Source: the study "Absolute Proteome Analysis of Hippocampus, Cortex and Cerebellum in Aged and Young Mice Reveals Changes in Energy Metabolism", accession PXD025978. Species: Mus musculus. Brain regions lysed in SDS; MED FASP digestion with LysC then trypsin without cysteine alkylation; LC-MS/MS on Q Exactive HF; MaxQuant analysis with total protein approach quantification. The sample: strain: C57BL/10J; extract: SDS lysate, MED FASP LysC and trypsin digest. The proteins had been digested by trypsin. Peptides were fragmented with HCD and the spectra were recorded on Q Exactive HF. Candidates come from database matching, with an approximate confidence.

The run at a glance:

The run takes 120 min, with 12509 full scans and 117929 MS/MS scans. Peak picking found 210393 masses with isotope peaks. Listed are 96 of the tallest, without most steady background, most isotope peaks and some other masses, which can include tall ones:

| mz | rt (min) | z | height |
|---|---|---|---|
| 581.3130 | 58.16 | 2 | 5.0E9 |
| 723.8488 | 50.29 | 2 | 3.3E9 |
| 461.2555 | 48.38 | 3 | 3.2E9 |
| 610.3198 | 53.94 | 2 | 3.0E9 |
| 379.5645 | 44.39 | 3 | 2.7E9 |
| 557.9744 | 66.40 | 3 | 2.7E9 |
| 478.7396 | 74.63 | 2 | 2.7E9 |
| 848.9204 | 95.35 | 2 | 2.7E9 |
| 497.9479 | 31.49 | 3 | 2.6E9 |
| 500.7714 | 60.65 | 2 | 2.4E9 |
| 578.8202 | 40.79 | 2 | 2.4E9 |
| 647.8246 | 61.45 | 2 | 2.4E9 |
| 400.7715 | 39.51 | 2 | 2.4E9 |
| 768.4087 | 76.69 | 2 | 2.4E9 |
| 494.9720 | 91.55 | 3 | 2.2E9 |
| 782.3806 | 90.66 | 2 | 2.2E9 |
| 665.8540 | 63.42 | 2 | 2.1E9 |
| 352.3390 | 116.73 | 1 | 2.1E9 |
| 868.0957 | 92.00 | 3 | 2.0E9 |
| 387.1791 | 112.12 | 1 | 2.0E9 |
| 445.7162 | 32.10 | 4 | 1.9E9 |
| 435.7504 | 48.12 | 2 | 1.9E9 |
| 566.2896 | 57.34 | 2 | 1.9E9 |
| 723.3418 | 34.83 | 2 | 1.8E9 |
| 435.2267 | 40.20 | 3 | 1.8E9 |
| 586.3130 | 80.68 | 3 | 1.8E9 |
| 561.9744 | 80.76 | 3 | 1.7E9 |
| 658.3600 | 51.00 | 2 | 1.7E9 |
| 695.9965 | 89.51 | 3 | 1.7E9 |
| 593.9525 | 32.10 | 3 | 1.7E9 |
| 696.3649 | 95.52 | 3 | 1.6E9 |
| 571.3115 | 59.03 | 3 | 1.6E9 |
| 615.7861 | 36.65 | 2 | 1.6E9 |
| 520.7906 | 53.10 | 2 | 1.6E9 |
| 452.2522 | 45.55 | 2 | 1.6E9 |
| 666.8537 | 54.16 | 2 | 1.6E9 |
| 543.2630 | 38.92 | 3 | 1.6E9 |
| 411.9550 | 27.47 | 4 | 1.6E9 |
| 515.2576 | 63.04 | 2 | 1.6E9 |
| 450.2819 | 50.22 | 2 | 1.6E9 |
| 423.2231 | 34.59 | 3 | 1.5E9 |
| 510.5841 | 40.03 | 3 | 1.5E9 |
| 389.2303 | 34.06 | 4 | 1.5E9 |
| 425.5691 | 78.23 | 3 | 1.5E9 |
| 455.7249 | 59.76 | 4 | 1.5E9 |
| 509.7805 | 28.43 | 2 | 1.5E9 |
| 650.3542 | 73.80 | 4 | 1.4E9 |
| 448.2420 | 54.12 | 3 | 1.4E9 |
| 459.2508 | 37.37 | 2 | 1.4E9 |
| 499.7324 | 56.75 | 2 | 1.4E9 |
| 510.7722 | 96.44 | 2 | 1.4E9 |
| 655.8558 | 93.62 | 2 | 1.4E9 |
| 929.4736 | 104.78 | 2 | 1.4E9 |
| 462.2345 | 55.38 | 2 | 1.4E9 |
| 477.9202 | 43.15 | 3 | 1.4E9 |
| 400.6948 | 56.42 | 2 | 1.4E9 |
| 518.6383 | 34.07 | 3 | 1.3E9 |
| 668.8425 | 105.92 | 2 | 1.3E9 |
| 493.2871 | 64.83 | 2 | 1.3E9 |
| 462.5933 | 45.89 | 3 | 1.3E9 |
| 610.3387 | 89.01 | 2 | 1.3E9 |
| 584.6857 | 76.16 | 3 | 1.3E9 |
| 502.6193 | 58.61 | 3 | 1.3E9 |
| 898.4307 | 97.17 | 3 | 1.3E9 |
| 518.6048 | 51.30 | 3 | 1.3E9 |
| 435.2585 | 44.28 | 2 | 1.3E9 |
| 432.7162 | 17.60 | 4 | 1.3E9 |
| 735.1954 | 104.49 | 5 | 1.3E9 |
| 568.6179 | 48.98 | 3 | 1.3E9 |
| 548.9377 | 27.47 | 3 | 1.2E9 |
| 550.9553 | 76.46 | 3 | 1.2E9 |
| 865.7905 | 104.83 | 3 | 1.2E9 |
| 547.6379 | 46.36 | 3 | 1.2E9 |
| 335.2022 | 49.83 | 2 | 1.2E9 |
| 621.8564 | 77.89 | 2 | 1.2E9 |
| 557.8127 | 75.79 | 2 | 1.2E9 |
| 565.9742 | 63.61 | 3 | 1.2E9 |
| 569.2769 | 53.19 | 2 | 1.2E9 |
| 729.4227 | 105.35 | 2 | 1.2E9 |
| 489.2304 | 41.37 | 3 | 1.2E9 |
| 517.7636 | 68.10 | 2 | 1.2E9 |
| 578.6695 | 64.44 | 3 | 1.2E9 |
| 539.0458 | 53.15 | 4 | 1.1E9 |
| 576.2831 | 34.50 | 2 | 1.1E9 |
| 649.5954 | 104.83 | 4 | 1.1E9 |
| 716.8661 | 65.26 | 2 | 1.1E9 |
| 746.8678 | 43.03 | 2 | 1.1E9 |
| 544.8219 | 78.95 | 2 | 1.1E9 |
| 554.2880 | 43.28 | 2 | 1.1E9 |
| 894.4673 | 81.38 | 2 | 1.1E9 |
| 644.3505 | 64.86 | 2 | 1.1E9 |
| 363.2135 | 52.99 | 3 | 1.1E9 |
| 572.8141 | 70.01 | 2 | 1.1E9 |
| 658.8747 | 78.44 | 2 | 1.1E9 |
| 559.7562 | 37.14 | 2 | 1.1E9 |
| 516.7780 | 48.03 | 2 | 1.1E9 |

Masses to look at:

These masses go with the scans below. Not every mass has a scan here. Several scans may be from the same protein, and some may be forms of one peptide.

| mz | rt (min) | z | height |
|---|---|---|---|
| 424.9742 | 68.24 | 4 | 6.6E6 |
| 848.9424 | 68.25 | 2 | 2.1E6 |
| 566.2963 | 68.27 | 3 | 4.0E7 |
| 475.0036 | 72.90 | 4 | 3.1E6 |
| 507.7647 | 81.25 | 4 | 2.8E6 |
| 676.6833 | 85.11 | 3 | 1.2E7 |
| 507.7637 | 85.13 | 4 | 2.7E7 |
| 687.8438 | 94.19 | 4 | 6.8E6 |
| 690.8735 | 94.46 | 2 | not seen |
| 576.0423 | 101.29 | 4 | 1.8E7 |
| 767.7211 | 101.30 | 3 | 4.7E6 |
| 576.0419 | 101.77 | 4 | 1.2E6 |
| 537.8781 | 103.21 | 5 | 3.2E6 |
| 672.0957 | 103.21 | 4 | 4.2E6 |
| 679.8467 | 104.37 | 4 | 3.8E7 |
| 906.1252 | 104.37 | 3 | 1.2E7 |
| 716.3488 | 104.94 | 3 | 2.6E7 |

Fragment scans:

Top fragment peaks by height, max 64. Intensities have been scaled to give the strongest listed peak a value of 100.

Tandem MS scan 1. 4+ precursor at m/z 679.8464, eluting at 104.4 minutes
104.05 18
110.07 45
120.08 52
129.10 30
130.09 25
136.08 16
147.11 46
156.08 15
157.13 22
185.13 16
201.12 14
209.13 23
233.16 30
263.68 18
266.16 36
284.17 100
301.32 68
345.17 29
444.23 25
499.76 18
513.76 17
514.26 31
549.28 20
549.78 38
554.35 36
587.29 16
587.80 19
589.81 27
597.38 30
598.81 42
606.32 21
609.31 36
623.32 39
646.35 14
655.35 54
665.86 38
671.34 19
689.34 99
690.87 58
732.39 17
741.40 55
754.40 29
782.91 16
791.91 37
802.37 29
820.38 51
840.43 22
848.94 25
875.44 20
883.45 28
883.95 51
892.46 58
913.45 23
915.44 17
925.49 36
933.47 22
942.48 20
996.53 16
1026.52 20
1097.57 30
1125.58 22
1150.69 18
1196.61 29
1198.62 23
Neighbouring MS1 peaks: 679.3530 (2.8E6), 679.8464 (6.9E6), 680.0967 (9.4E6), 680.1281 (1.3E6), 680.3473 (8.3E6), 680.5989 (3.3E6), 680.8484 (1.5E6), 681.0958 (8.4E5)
Ion assignments: 147.11 (y1), 284.17 (y2), 925.49 (y7), 996.53 (y8), 1125.58 (y9), 1196.61 (y10), 598.81 (y10++), 655.35 (y11++), 690.87 (y12++), 741.40 (y13++), 791.91 (y14++), 848.94 (y15++), 892.46 (y16++), 554.35 (b5), 689.34 (b6), 345.17 (b6++), 820.38 (b7), 933.47 (b8), 129.10 (y1-H2O), 130.09 (y1-NH3), 266.16 (y2-H2O), 589.81 (y10-H2O++), 646.35 (y11-H2O++), 732.39 (y13-H2O++), 782.91 (y14-H2O++), 840.43 (y15-NH3++), 883.45 (y16-H2O++), 883.95 (y16-NH3++), 671.34 (b6-H2O), 802.37 (b7-H2O), 915.44 (b8-H2O), 157.13 (int(AI-CO)), 185.13 (int(AI)), 201.12 (int(LS)), 104.05 (Imm-M), 110.07 (Imm-H)
Call: VQRAVC[Dioxidation]MLSNTTAIAEAWARLDHK
Conf.: strong, 90%

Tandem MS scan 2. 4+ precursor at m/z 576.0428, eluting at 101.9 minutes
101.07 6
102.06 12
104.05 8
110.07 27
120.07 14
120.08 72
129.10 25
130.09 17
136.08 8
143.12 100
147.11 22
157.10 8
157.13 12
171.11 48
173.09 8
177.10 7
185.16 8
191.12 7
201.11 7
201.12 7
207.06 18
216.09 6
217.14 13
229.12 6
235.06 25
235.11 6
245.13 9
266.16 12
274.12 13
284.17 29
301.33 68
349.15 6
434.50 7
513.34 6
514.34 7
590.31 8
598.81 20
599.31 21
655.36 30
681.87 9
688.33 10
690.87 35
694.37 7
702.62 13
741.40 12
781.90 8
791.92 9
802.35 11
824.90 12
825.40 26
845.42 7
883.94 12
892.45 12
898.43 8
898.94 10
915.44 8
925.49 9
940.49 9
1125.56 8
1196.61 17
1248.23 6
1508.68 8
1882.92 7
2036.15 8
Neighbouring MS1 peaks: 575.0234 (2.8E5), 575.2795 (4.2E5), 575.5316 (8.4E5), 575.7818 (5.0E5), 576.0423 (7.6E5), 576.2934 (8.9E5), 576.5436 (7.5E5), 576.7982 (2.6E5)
Relative to scan 1, the neutral mass is about 415.21 Da lighter. Recurring here: that scan's y7, y10, y10++, y11++, y12++, y13++, y14++ and y16++. Shifted by that mass: that scan's b6 to 274.12 (b3 here).
Ion assignments: 147.11 (y1), 284.17 (y2), 925.49 (y7), 1196.61 (y10), 598.81 (y10++), 655.36 (y11++), 690.87 (y12++), 741.40 (y13++), 791.92 (y14++), 892.45 (y16++), 171.11 (b2), 274.12 (b3), 129.10 (y1-H2O), 130.09 (y1-NH3), 266.16 (y2-H2O), 681.87 (y12-H2O++), 883.94 (y16-NH3++), 940.49 (y17-NH3++), 802.35 (b8-H2O), 143.12 (a2), 173.09 (int(TA)), 201.12 (int(LS)), 207.06 (int(CM-CO)), 217.14 (int(ML-CO)), 229.12 (int(LD)), 235.06 (int(CM)), 245.13 (int(ML)), 102.06 (Imm-E), 104.05 (Imm-M), 110.07 (Imm-H), 599.31 (y10++ iso1)
Call: AVCMLSNTTAIAEAWARLDHK
Conf.: very strong, 99%

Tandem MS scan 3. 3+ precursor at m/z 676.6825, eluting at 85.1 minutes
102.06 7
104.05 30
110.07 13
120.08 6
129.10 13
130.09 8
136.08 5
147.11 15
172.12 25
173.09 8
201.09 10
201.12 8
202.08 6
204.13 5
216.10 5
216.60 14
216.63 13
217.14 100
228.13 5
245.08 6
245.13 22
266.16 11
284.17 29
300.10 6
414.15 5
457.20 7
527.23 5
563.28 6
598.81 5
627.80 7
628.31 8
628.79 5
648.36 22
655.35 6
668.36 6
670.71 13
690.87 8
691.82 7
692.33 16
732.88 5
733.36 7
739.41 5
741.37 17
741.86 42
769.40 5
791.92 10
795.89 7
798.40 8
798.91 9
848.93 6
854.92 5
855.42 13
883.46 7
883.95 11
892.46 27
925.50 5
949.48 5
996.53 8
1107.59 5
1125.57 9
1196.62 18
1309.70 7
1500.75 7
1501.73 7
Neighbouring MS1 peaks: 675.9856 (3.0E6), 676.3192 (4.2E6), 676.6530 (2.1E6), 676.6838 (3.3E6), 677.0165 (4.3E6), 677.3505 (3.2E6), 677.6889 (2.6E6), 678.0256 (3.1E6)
Compared with scan 2, the neutral mass is about 273.12 Da lighter. The peaks in common include scan 2's y2, y7, y10, y10++, y11++, y12++, y14++ and y16++.
Ion assignments: 147.11 (y1), 284.17 (y2), 739.41 (y6), 925.50 (y7), 996.53 (y8), 1125.57 (y9), 1196.62 (y10), 598.81 (y10++), 1309.70 (y11), 655.35 (y11++), 690.87 (y12++), 791.92 (y14++), 848.93 (y15++), 892.46 (y16++), 245.13 (b2), 129.10 (y1-H2O), 130.09 (y1-NH3), 266.16 (y2-H2O), 732.88 (y13-NH3++), 883.46 (y16-H2O++), 883.95 (y16-NH3++), 217.14 (a2), 173.09 (int(TA)), 201.09 (int(AE)), 201.12 (int(LS)), 202.08 (int(SN)), 216.10 (int(NT)), 102.06 (Imm-E), 104.05 (Imm-M), 110.07 (Imm-H)
Call: MLSNTTAIAEAWARLDHK
Conf.: very strong, 99%

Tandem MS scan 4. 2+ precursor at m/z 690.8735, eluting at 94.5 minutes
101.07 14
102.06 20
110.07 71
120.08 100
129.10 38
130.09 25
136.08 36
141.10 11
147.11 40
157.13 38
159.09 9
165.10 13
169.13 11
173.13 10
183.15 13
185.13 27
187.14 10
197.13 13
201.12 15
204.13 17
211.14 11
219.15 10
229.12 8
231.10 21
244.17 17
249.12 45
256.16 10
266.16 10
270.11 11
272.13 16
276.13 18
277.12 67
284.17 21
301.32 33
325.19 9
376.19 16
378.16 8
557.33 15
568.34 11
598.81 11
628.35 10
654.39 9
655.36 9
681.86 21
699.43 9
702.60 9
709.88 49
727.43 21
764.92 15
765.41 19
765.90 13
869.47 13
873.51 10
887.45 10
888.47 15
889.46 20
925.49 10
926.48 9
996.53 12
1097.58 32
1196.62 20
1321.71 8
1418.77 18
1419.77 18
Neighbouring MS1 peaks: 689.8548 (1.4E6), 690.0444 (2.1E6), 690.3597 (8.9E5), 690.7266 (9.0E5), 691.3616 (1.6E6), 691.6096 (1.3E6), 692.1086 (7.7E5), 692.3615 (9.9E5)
Against scan 3, the neutral mass is about 647.29 Da lighter. Shared peaks include scan 3's y1, y2, y7, y8, y10, y10++ and y11++.
Ion assignments: 147.11 (y1), 284.17 (y2), 925.49 (y7), 996.53 (y8), 1196.62 (y10), 598.81 (y10++), 655.36 (y11++), 185.13 (b2), 256.16 (b3), 869.47 (b8), 1097.58 (b10), 129.10 (y1-H2O), 130.09 (y1-NH3), 266.16 (y2-H2O), 157.13 (a2), 681.86 (precursor-H2O++), 102.06 (Imm-E), 110.07 (Imm-H), 159.09 (Imm-W)
Call: AIAEAWARLDHK
Conf.: very strong, 99%

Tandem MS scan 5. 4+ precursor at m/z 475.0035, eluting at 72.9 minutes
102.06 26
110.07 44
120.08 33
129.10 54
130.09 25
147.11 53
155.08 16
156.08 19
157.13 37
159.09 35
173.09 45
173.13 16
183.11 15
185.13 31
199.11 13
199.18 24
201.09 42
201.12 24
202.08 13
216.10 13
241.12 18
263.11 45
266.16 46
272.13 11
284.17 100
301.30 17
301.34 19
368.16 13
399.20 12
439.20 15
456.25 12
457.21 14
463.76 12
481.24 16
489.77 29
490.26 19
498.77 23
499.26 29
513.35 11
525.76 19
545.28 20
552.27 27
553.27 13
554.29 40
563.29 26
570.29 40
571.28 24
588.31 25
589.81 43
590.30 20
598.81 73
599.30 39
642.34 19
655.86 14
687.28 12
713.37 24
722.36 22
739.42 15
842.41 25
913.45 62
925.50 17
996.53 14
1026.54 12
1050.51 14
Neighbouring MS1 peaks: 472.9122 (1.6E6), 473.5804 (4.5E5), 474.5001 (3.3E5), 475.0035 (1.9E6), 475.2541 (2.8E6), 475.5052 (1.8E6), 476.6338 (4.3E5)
Relative to scan 3, this peptide measures about 131.04 Da lighter. The peaks in common include that scan's y1, y2, y6, y7, y8 and y10++.
Ion assignments: 147.11 (y1), 284.17 (y2), 399.20 (y3), 739.42 (y6), 925.50 (y7), 996.53 (y8), 498.77 (y8++), 563.29 (y9++), 598.81 (y10++), 201.12 (b2), 129.10 (y1-H2O), 130.09 (y1-NH3), 266.16 (y2-H2O), 489.77 (y8-H2O++), 490.26 (y8-NH3++), 554.29 (y9-H2O++), 589.81 (y10-H2O++), 590.30 (y10-NH3++), 183.11 (b2-H2O), 499.26 (b5-H2O), 570.29 (b6-H2O), 571.28 (b6-NH3), 173.13 (a2), 155.08 (int(TA-H2O)), 157.13 (int(AI-CO)), 173.09 (int(TA)), 185.13 (int(AI)), 201.09 (int(AE)), 202.08 (int(SN)), 216.10 (int(NT)), 272.13 (int(AEA)), 456.25 (int(ARLD)), 102.06 (Imm-E), 110.07 (Imm-H), 159.09 (Imm-W)
Call: LSNTTAIAEAWARLDHK
Conf.: very strong, 99%

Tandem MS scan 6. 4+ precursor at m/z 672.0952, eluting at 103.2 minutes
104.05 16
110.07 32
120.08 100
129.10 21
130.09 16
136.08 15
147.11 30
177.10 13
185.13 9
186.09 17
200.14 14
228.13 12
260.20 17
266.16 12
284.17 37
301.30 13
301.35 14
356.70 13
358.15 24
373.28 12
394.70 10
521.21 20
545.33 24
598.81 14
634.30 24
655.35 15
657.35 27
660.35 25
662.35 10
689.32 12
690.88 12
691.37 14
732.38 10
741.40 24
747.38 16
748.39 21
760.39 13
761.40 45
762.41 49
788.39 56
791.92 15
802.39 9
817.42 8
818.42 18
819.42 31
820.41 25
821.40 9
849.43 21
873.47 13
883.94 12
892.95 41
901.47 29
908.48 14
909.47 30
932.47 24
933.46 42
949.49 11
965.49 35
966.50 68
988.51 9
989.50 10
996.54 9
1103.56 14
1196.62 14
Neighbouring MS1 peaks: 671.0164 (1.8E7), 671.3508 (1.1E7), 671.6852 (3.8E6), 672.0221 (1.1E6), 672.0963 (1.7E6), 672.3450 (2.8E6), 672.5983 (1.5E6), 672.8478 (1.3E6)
Compared with scan 1, the neutral mass is about 31.00 Da lighter. Shared peaks include that scan's y2, y8, y10, y10++, y11++, y12++, y13++ and y14++.
Ion assignments: 147.11 (y1), 284.17 (y2), 996.54 (y8), 1196.62 (y10), 598.81 (y10++), 655.35 (y11++), 690.88 (y12++), 741.40 (y13++), 791.92 (y14++), 849.43 (y15++), 892.95 (y16++), 949.49 (y17++), 228.13 (b2), 657.35 (b6), 788.39 (b7), 394.70 (b7++), 901.47 (b8), 988.51 (b9), 129.10 (y1-H2O), 130.09 (y1-NH3), 266.16 (y2-H2O), 908.48 (y7-NH3), 732.38 (y13-H2O++), 883.94 (y16-H2O++), 200.14 (a2), 760.39 (a7), 104.05 (Imm-M), 110.07 (Imm-H), 691.37 (y12++ iso1)
Call: VQRAVCMLSN[Deamidated]TTAIAEAWARLDHK
Conf.: very strong, 98%

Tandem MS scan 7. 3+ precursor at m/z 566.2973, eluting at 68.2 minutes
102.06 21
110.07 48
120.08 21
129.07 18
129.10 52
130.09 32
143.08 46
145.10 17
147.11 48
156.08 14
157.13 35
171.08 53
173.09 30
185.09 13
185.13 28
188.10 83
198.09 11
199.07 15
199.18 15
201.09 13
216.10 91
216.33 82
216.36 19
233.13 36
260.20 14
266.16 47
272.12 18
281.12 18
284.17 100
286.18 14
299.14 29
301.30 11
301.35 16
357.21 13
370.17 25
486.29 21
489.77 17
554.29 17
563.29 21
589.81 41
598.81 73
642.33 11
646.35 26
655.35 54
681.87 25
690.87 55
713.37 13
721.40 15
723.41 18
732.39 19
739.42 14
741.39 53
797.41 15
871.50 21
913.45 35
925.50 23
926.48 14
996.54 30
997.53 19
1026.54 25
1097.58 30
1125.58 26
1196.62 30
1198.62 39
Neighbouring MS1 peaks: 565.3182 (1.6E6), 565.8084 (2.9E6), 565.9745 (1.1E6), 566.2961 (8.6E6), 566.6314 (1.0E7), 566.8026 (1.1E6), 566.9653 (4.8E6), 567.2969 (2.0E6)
Against scan 5, this peptide measures about 200.11 Da lighter. Recurring here: that scan's y1, y2, y6, y7, y8, y9++ and y10++.
Ion assignments: 147.11 (y1), 284.17 (y2), 739.42 (y6), 925.50 (y7), 996.54 (y8), 1125.58 (y9), 563.29 (y9++), 1196.62 (y10), 598.81 (y10++), 655.35 (y11++), 690.87 (y12++), 741.39 (y13++), 216.10 (b2), 129.10 (y1-H2O), 130.09 (y1-NH3), 266.16 (y2-H2O), 489.77 (y8-H2O++), 589.81 (y10-H2O++), 646.35 (y11-H2O++), 681.87 (y12-H2O++), 732.39 (y13-H2O++), 198.09 (b2-H2O), 199.07 (b2-NH3), 299.14 (b3-H2O), 370.17 (b4-H2O), 554.29 (b6-H2O), 188.10 (a2), 145.10 (int(TA-CO)), 157.13 (int(AI-CO)), 173.09 (int(TA)), 185.13 (int(AI)), 201.09 (int(AE)), 272.12 (int(AEA)), 286.18 (int(TAI)), 357.21 (int(TAIA)), 102.06 (Imm-E), 110.07 (Imm-H)
Call: NTTAIAEAWARLDHK
Conf.: very strong, 99%

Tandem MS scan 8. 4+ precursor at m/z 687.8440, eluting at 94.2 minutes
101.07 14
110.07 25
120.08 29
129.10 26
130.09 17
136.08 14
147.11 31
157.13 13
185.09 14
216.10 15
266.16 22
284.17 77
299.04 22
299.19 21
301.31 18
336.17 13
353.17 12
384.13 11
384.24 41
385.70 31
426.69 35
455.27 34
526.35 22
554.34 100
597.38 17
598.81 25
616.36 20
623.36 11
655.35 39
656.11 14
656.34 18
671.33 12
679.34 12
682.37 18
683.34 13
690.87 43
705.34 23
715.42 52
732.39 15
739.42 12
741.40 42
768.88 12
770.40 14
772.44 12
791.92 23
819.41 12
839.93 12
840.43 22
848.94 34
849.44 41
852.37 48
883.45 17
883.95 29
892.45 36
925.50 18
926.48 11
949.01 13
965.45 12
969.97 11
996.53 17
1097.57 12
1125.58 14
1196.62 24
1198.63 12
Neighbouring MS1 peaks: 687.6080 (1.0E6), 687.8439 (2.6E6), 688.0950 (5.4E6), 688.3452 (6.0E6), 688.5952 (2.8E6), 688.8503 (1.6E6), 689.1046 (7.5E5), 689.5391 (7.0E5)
Against scan 1, the neutral mass is about 31.99 Da heavier. Shared peaks include that scan's y10, y10++, y11++, y12++, y13++, y14++, y15++ and y16++. Moved by the same mass: that scan's b7 to 852.37, b8 to 965.45.
Ion assignments: 147.11 (y1), 284.17 (y2), 739.42 (y6), 925.50 (y7), 996.53 (y8), 1125.58 (y9), 1196.62 (y10), 598.81 (y10++), 655.35 (y11++), 690.87 (y12++), 741.40 (y13++), 791.92 (y14++), 848.94 (y15++), 892.45 (y16++), 949.01 (y17++), 384.24 (b3), 455.27 (b4), 554.34 (b5), 705.34 (b6), 353.17 (b6++), 852.37 (b7), 426.69 (b7++), 965.45 (b8), 129.10 (y1-H2O), 130.09 (y1-NH3), 266.16 (y2-H2O), 682.37 (y12-NH3++), 732.39 (y13-H2O++), 839.93 (y15-H2O++), 840.43 (y15-NH3++), 883.45 (y16-H2O++), 883.95 (y16-NH3++), 526.35 (a5), 683.34 (precursor-H2O++++), 216.10 (int(NT)), 299.04 (int(C[Trioxidation]M[Oxidation])), 101.07 (Imm-Q), 110.07 (Imm-H), 849.44 (y15++ iso1)
Call: VQRAVC[Trioxidation]M[Oxidation]LSNTTAIAEAWARLDHK
Conf.: strong, 90%

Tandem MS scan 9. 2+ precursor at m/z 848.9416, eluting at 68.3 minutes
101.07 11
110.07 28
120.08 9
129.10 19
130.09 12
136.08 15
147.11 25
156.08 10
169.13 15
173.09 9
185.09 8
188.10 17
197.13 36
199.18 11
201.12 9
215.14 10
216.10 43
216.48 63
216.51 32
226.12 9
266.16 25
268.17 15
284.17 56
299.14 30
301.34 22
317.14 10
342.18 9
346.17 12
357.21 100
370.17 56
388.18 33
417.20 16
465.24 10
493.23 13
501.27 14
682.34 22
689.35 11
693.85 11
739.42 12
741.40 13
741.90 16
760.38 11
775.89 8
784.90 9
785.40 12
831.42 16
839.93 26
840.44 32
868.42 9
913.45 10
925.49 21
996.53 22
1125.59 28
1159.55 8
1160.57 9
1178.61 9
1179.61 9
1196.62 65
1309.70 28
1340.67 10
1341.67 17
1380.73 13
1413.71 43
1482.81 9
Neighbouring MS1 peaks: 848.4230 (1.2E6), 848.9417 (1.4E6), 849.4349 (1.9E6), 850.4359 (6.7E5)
The same neutral mass as scan 7, at another charge and at about the same time. Shared peaks include scan 7's y1, y2, y6, y7, y8, y9, y10 and y13++.
Ion assignments: 147.11 (y1), 284.17 (y2), 739.42 (y6), 925.49 (y7), 996.53 (y8), 1125.59 (y9), 1196.62 (y10), 1309.70 (y11), 1380.73 (y12), 741.40 (y13++), 216.10 (b2), 317.14 (b3), 388.18 (b4), 501.27 (b5), 1413.71 (b13), 775.89 (b14++), 129.10 (y1-H2O), 130.09 (y1-NH3), 266.16 (y2-H2O), 1178.61 (y10-H2O), 299.14 (b3-H2O), 370.17 (b4-H2O), 188.10 (a2), 839.93 (precursor-H2O++), 840.44 (precursor-NH3++), 173.09 (int(TA)), 357.21 (int(TAIA)), 110.07 (Imm-H), 741.90 (y13++ iso1), 1179.61 (y10-H2O iso1)
Call: NTTAIAEAWARLDHK
Conf.: very strong, 99%

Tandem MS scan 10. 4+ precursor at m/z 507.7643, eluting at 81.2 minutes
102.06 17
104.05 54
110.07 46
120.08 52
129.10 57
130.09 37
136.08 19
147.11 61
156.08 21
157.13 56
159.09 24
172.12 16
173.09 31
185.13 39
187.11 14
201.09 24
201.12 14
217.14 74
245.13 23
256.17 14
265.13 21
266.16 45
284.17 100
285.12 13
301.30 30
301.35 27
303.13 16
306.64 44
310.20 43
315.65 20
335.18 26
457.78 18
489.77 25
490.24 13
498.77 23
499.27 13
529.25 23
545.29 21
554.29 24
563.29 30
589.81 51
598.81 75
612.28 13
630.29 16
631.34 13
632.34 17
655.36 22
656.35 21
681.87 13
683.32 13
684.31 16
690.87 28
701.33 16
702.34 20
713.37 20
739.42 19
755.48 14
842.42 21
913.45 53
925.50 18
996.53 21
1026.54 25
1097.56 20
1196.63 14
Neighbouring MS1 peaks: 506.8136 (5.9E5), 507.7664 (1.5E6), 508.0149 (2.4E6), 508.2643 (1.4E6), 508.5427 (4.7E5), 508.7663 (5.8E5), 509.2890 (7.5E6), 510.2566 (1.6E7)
The same neutral mass as scan 3, in a different charge state, but 4 min earlier. Recurring here: that scan's y2, y6, y7, y8, y10, y10++, y11++ and y12++.
Ion assignments: 147.11 (y1), 284.17 (y2), 739.42 (y6), 925.50 (y7), 996.53 (y8), 498.77 (y8++), 563.29 (y9++), 1196.63 (y10), 598.81 (y10++), 655.36 (y11++), 690.87 (y12++), 245.13 (b2), 129.10 (y1-H2O), 130.09 (y1-NH3), 266.16 (y2-H2O), 489.77 (y8-H2O++), 554.29 (y9-H2O++), 589.81 (y10-H2O++), 681.87 (y12-H2O++), 529.25 (b5-H2O), 630.29 (b6-H2O), 701.33 (b7-H2O), 217.14 (a2), 157.13 (int(AI-CO)), 173.09 (int(TA)), 185.13 (int(AI)), 201.09 (int(AE)), 201.12 (int(LS)), 256.17 (int(AIA)), 285.12 (int(SNT-H2O)), 303.13 (int(SNT)), 102.06 (Imm-E), 104.05 (Imm-M), 110.07 (Imm-H), 159.09 (Imm-W)
Call: MLSNTTAIAEAWARLDHK
Conf.: very strong, 99%

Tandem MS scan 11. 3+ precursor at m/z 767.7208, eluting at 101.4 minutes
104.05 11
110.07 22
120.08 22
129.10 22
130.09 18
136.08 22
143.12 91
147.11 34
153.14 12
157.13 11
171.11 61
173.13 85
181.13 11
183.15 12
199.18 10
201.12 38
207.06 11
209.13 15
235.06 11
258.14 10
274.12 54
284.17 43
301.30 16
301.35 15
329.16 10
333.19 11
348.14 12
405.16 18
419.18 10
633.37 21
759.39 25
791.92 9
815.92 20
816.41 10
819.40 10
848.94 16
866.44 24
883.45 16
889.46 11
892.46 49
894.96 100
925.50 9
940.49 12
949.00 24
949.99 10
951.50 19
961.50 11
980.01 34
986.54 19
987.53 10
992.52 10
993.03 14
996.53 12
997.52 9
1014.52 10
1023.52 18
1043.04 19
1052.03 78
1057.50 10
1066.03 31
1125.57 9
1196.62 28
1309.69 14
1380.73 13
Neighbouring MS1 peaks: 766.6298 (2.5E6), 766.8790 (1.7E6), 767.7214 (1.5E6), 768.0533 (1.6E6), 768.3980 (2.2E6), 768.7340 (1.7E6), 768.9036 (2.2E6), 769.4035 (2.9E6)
The same neutral mass as scan 2, in a different charge state. Shared peaks include scan 2's b2, b3, y1, y2, y7, y10, y14++ and y16++.
Ion assignments: 147.11 (y1), 284.17 (y2), 925.50 (y7), 996.53 (y8), 1125.57 (y9), 1196.62 (y10), 1309.69 (y11), 1380.73 (y12), 791.92 (y14++), 848.94 (y15++), 892.46 (y16++), 949.00 (y17++), 1014.52 (y18++), 1066.03 (y19++), 171.11 (b2), 274.12 (b3), 405.16 (b4), 129.10 (y1-H2O), 130.09 (y1-NH3), 883.45 (y16-H2O++), 940.49 (y17-NH3++), 1057.50 (y19-NH3++), 143.12 (a2), 173.13 (int(LS-CO)), 201.12 (int(LS)), 207.06 (int(CM-CO)), 235.06 (int(CM)), 348.14 (int(CML)), 104.05 (Imm-M), 110.07 (Imm-H)
Call: AVCMLSNTTAIAEAWARLDHK
Conf.: very strong, 99%

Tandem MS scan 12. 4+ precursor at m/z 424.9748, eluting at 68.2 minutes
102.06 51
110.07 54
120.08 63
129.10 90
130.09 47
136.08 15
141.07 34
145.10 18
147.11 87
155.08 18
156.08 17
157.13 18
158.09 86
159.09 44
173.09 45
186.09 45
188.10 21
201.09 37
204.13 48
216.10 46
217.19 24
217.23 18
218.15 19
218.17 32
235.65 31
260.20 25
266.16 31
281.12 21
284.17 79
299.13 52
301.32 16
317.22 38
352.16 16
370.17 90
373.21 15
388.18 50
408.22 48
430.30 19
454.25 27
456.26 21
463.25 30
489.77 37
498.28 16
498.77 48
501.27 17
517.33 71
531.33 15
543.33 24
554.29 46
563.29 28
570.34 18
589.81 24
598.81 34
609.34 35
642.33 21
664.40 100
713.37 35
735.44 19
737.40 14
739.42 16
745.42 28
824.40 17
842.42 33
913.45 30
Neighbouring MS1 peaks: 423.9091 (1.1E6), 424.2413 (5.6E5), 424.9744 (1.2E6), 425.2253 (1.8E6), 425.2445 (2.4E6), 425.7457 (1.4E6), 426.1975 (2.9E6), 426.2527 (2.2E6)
Same neutral mass as scan 7, in a different charge state and at about the same time. Shared peaks include that scan's b2, y1, y2, y6, y9++ and y10++.
Ion assignments: 147.11 (y1), 284.17 (y2), 739.42 (y6), 463.25 (y7++), 498.77 (y8++), 563.29 (y9++), 598.81 (y10++), 216.10 (b2), 388.18 (b4), 501.27 (b5), 129.10 (y1-H2O), 130.09 (y1-NH3), 266.16 (y2-H2O), 454.25 (y7-H2O++), 489.77 (y8-H2O++), 589.81 (y10-H2O++), 299.13 (b3-H2O), 370.17 (b4-H2O), 554.29 (b6-H2O), 188.10 (a2), 456.26 (int(ARLD)), 102.06 (Imm-E), 110.07 (Imm-H), 159.09 (Imm-W)
Call: NTTAIAEAWARLDHK
Conf.: very strong, 99%

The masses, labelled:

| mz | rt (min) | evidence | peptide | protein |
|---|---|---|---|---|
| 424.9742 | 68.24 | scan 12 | NTTAIAEAWARLDHK | Tuba1a (or a close relative) |
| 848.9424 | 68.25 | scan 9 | NTTAIAEAWARLDHK | Tuba1a (or a close relative) |
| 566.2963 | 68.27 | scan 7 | NTTAIAEAWARLDHK | Tuba1a (or a close relative) |
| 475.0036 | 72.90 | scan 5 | LSNTTAIAEAWARLDHK | Tuba1a (or a close relative) |
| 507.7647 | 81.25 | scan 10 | MLSNTTAIAEAWARLDHK | Tuba1a (or a close relative) |
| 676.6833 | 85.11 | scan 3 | MLSNTTAIAEAWARLDHK | Tuba1a (or a close relative) |
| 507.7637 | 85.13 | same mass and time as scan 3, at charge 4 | MLSNTTAIAEAWARLDHK | Tuba1a (or a close relative) |
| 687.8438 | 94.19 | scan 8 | VQRAVC[Trioxidation]M[Oxidation]LSNTTAIAEAWARLDHK | Tuba1a (or a close relative) |
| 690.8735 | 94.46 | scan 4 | AIAEAWARLDHK | Tuba1a (or a close relative) |
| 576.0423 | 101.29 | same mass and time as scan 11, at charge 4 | AVCMLSNTTAIAEAWARLDHK | Tuba1a (or a close relative) |
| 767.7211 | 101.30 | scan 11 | AVCMLSNTTAIAEAWARLDHK | Tuba1a (or a close relative) |
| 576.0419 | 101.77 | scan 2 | AVCMLSNTTAIAEAWARLDHK | Tuba1a (or a close relative) |
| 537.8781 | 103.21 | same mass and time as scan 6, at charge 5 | VQRAVCMLSN[Deamidated]TTAIAEAWARLDHK | Tuba1a (or a close relative) |
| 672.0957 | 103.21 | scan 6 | VQRAVCMLSN[Deamidated]TTAIAEAWARLDHK | Tuba1a (or a close relative) |
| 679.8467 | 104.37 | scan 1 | VQRAVC[Dioxidation]MLSNTTAIAEAWARLDHK | Tuba1a (or a close relative) |
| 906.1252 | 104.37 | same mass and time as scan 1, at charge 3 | VQRAVC[Dioxidation]MLSNTTAIAEAWARLDHK | Tuba1a (or a close relative) |
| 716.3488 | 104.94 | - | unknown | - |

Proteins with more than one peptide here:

- Scans 1, 2, 3, 4, 5, 6, 7, 8, 9, 10, 11 and 12: 6 peptides of Tubulin alpha-1A chain (Tuba1a, P68369). These scans cover residues 371-394 of its 451 residues. Each could also come from a close relative.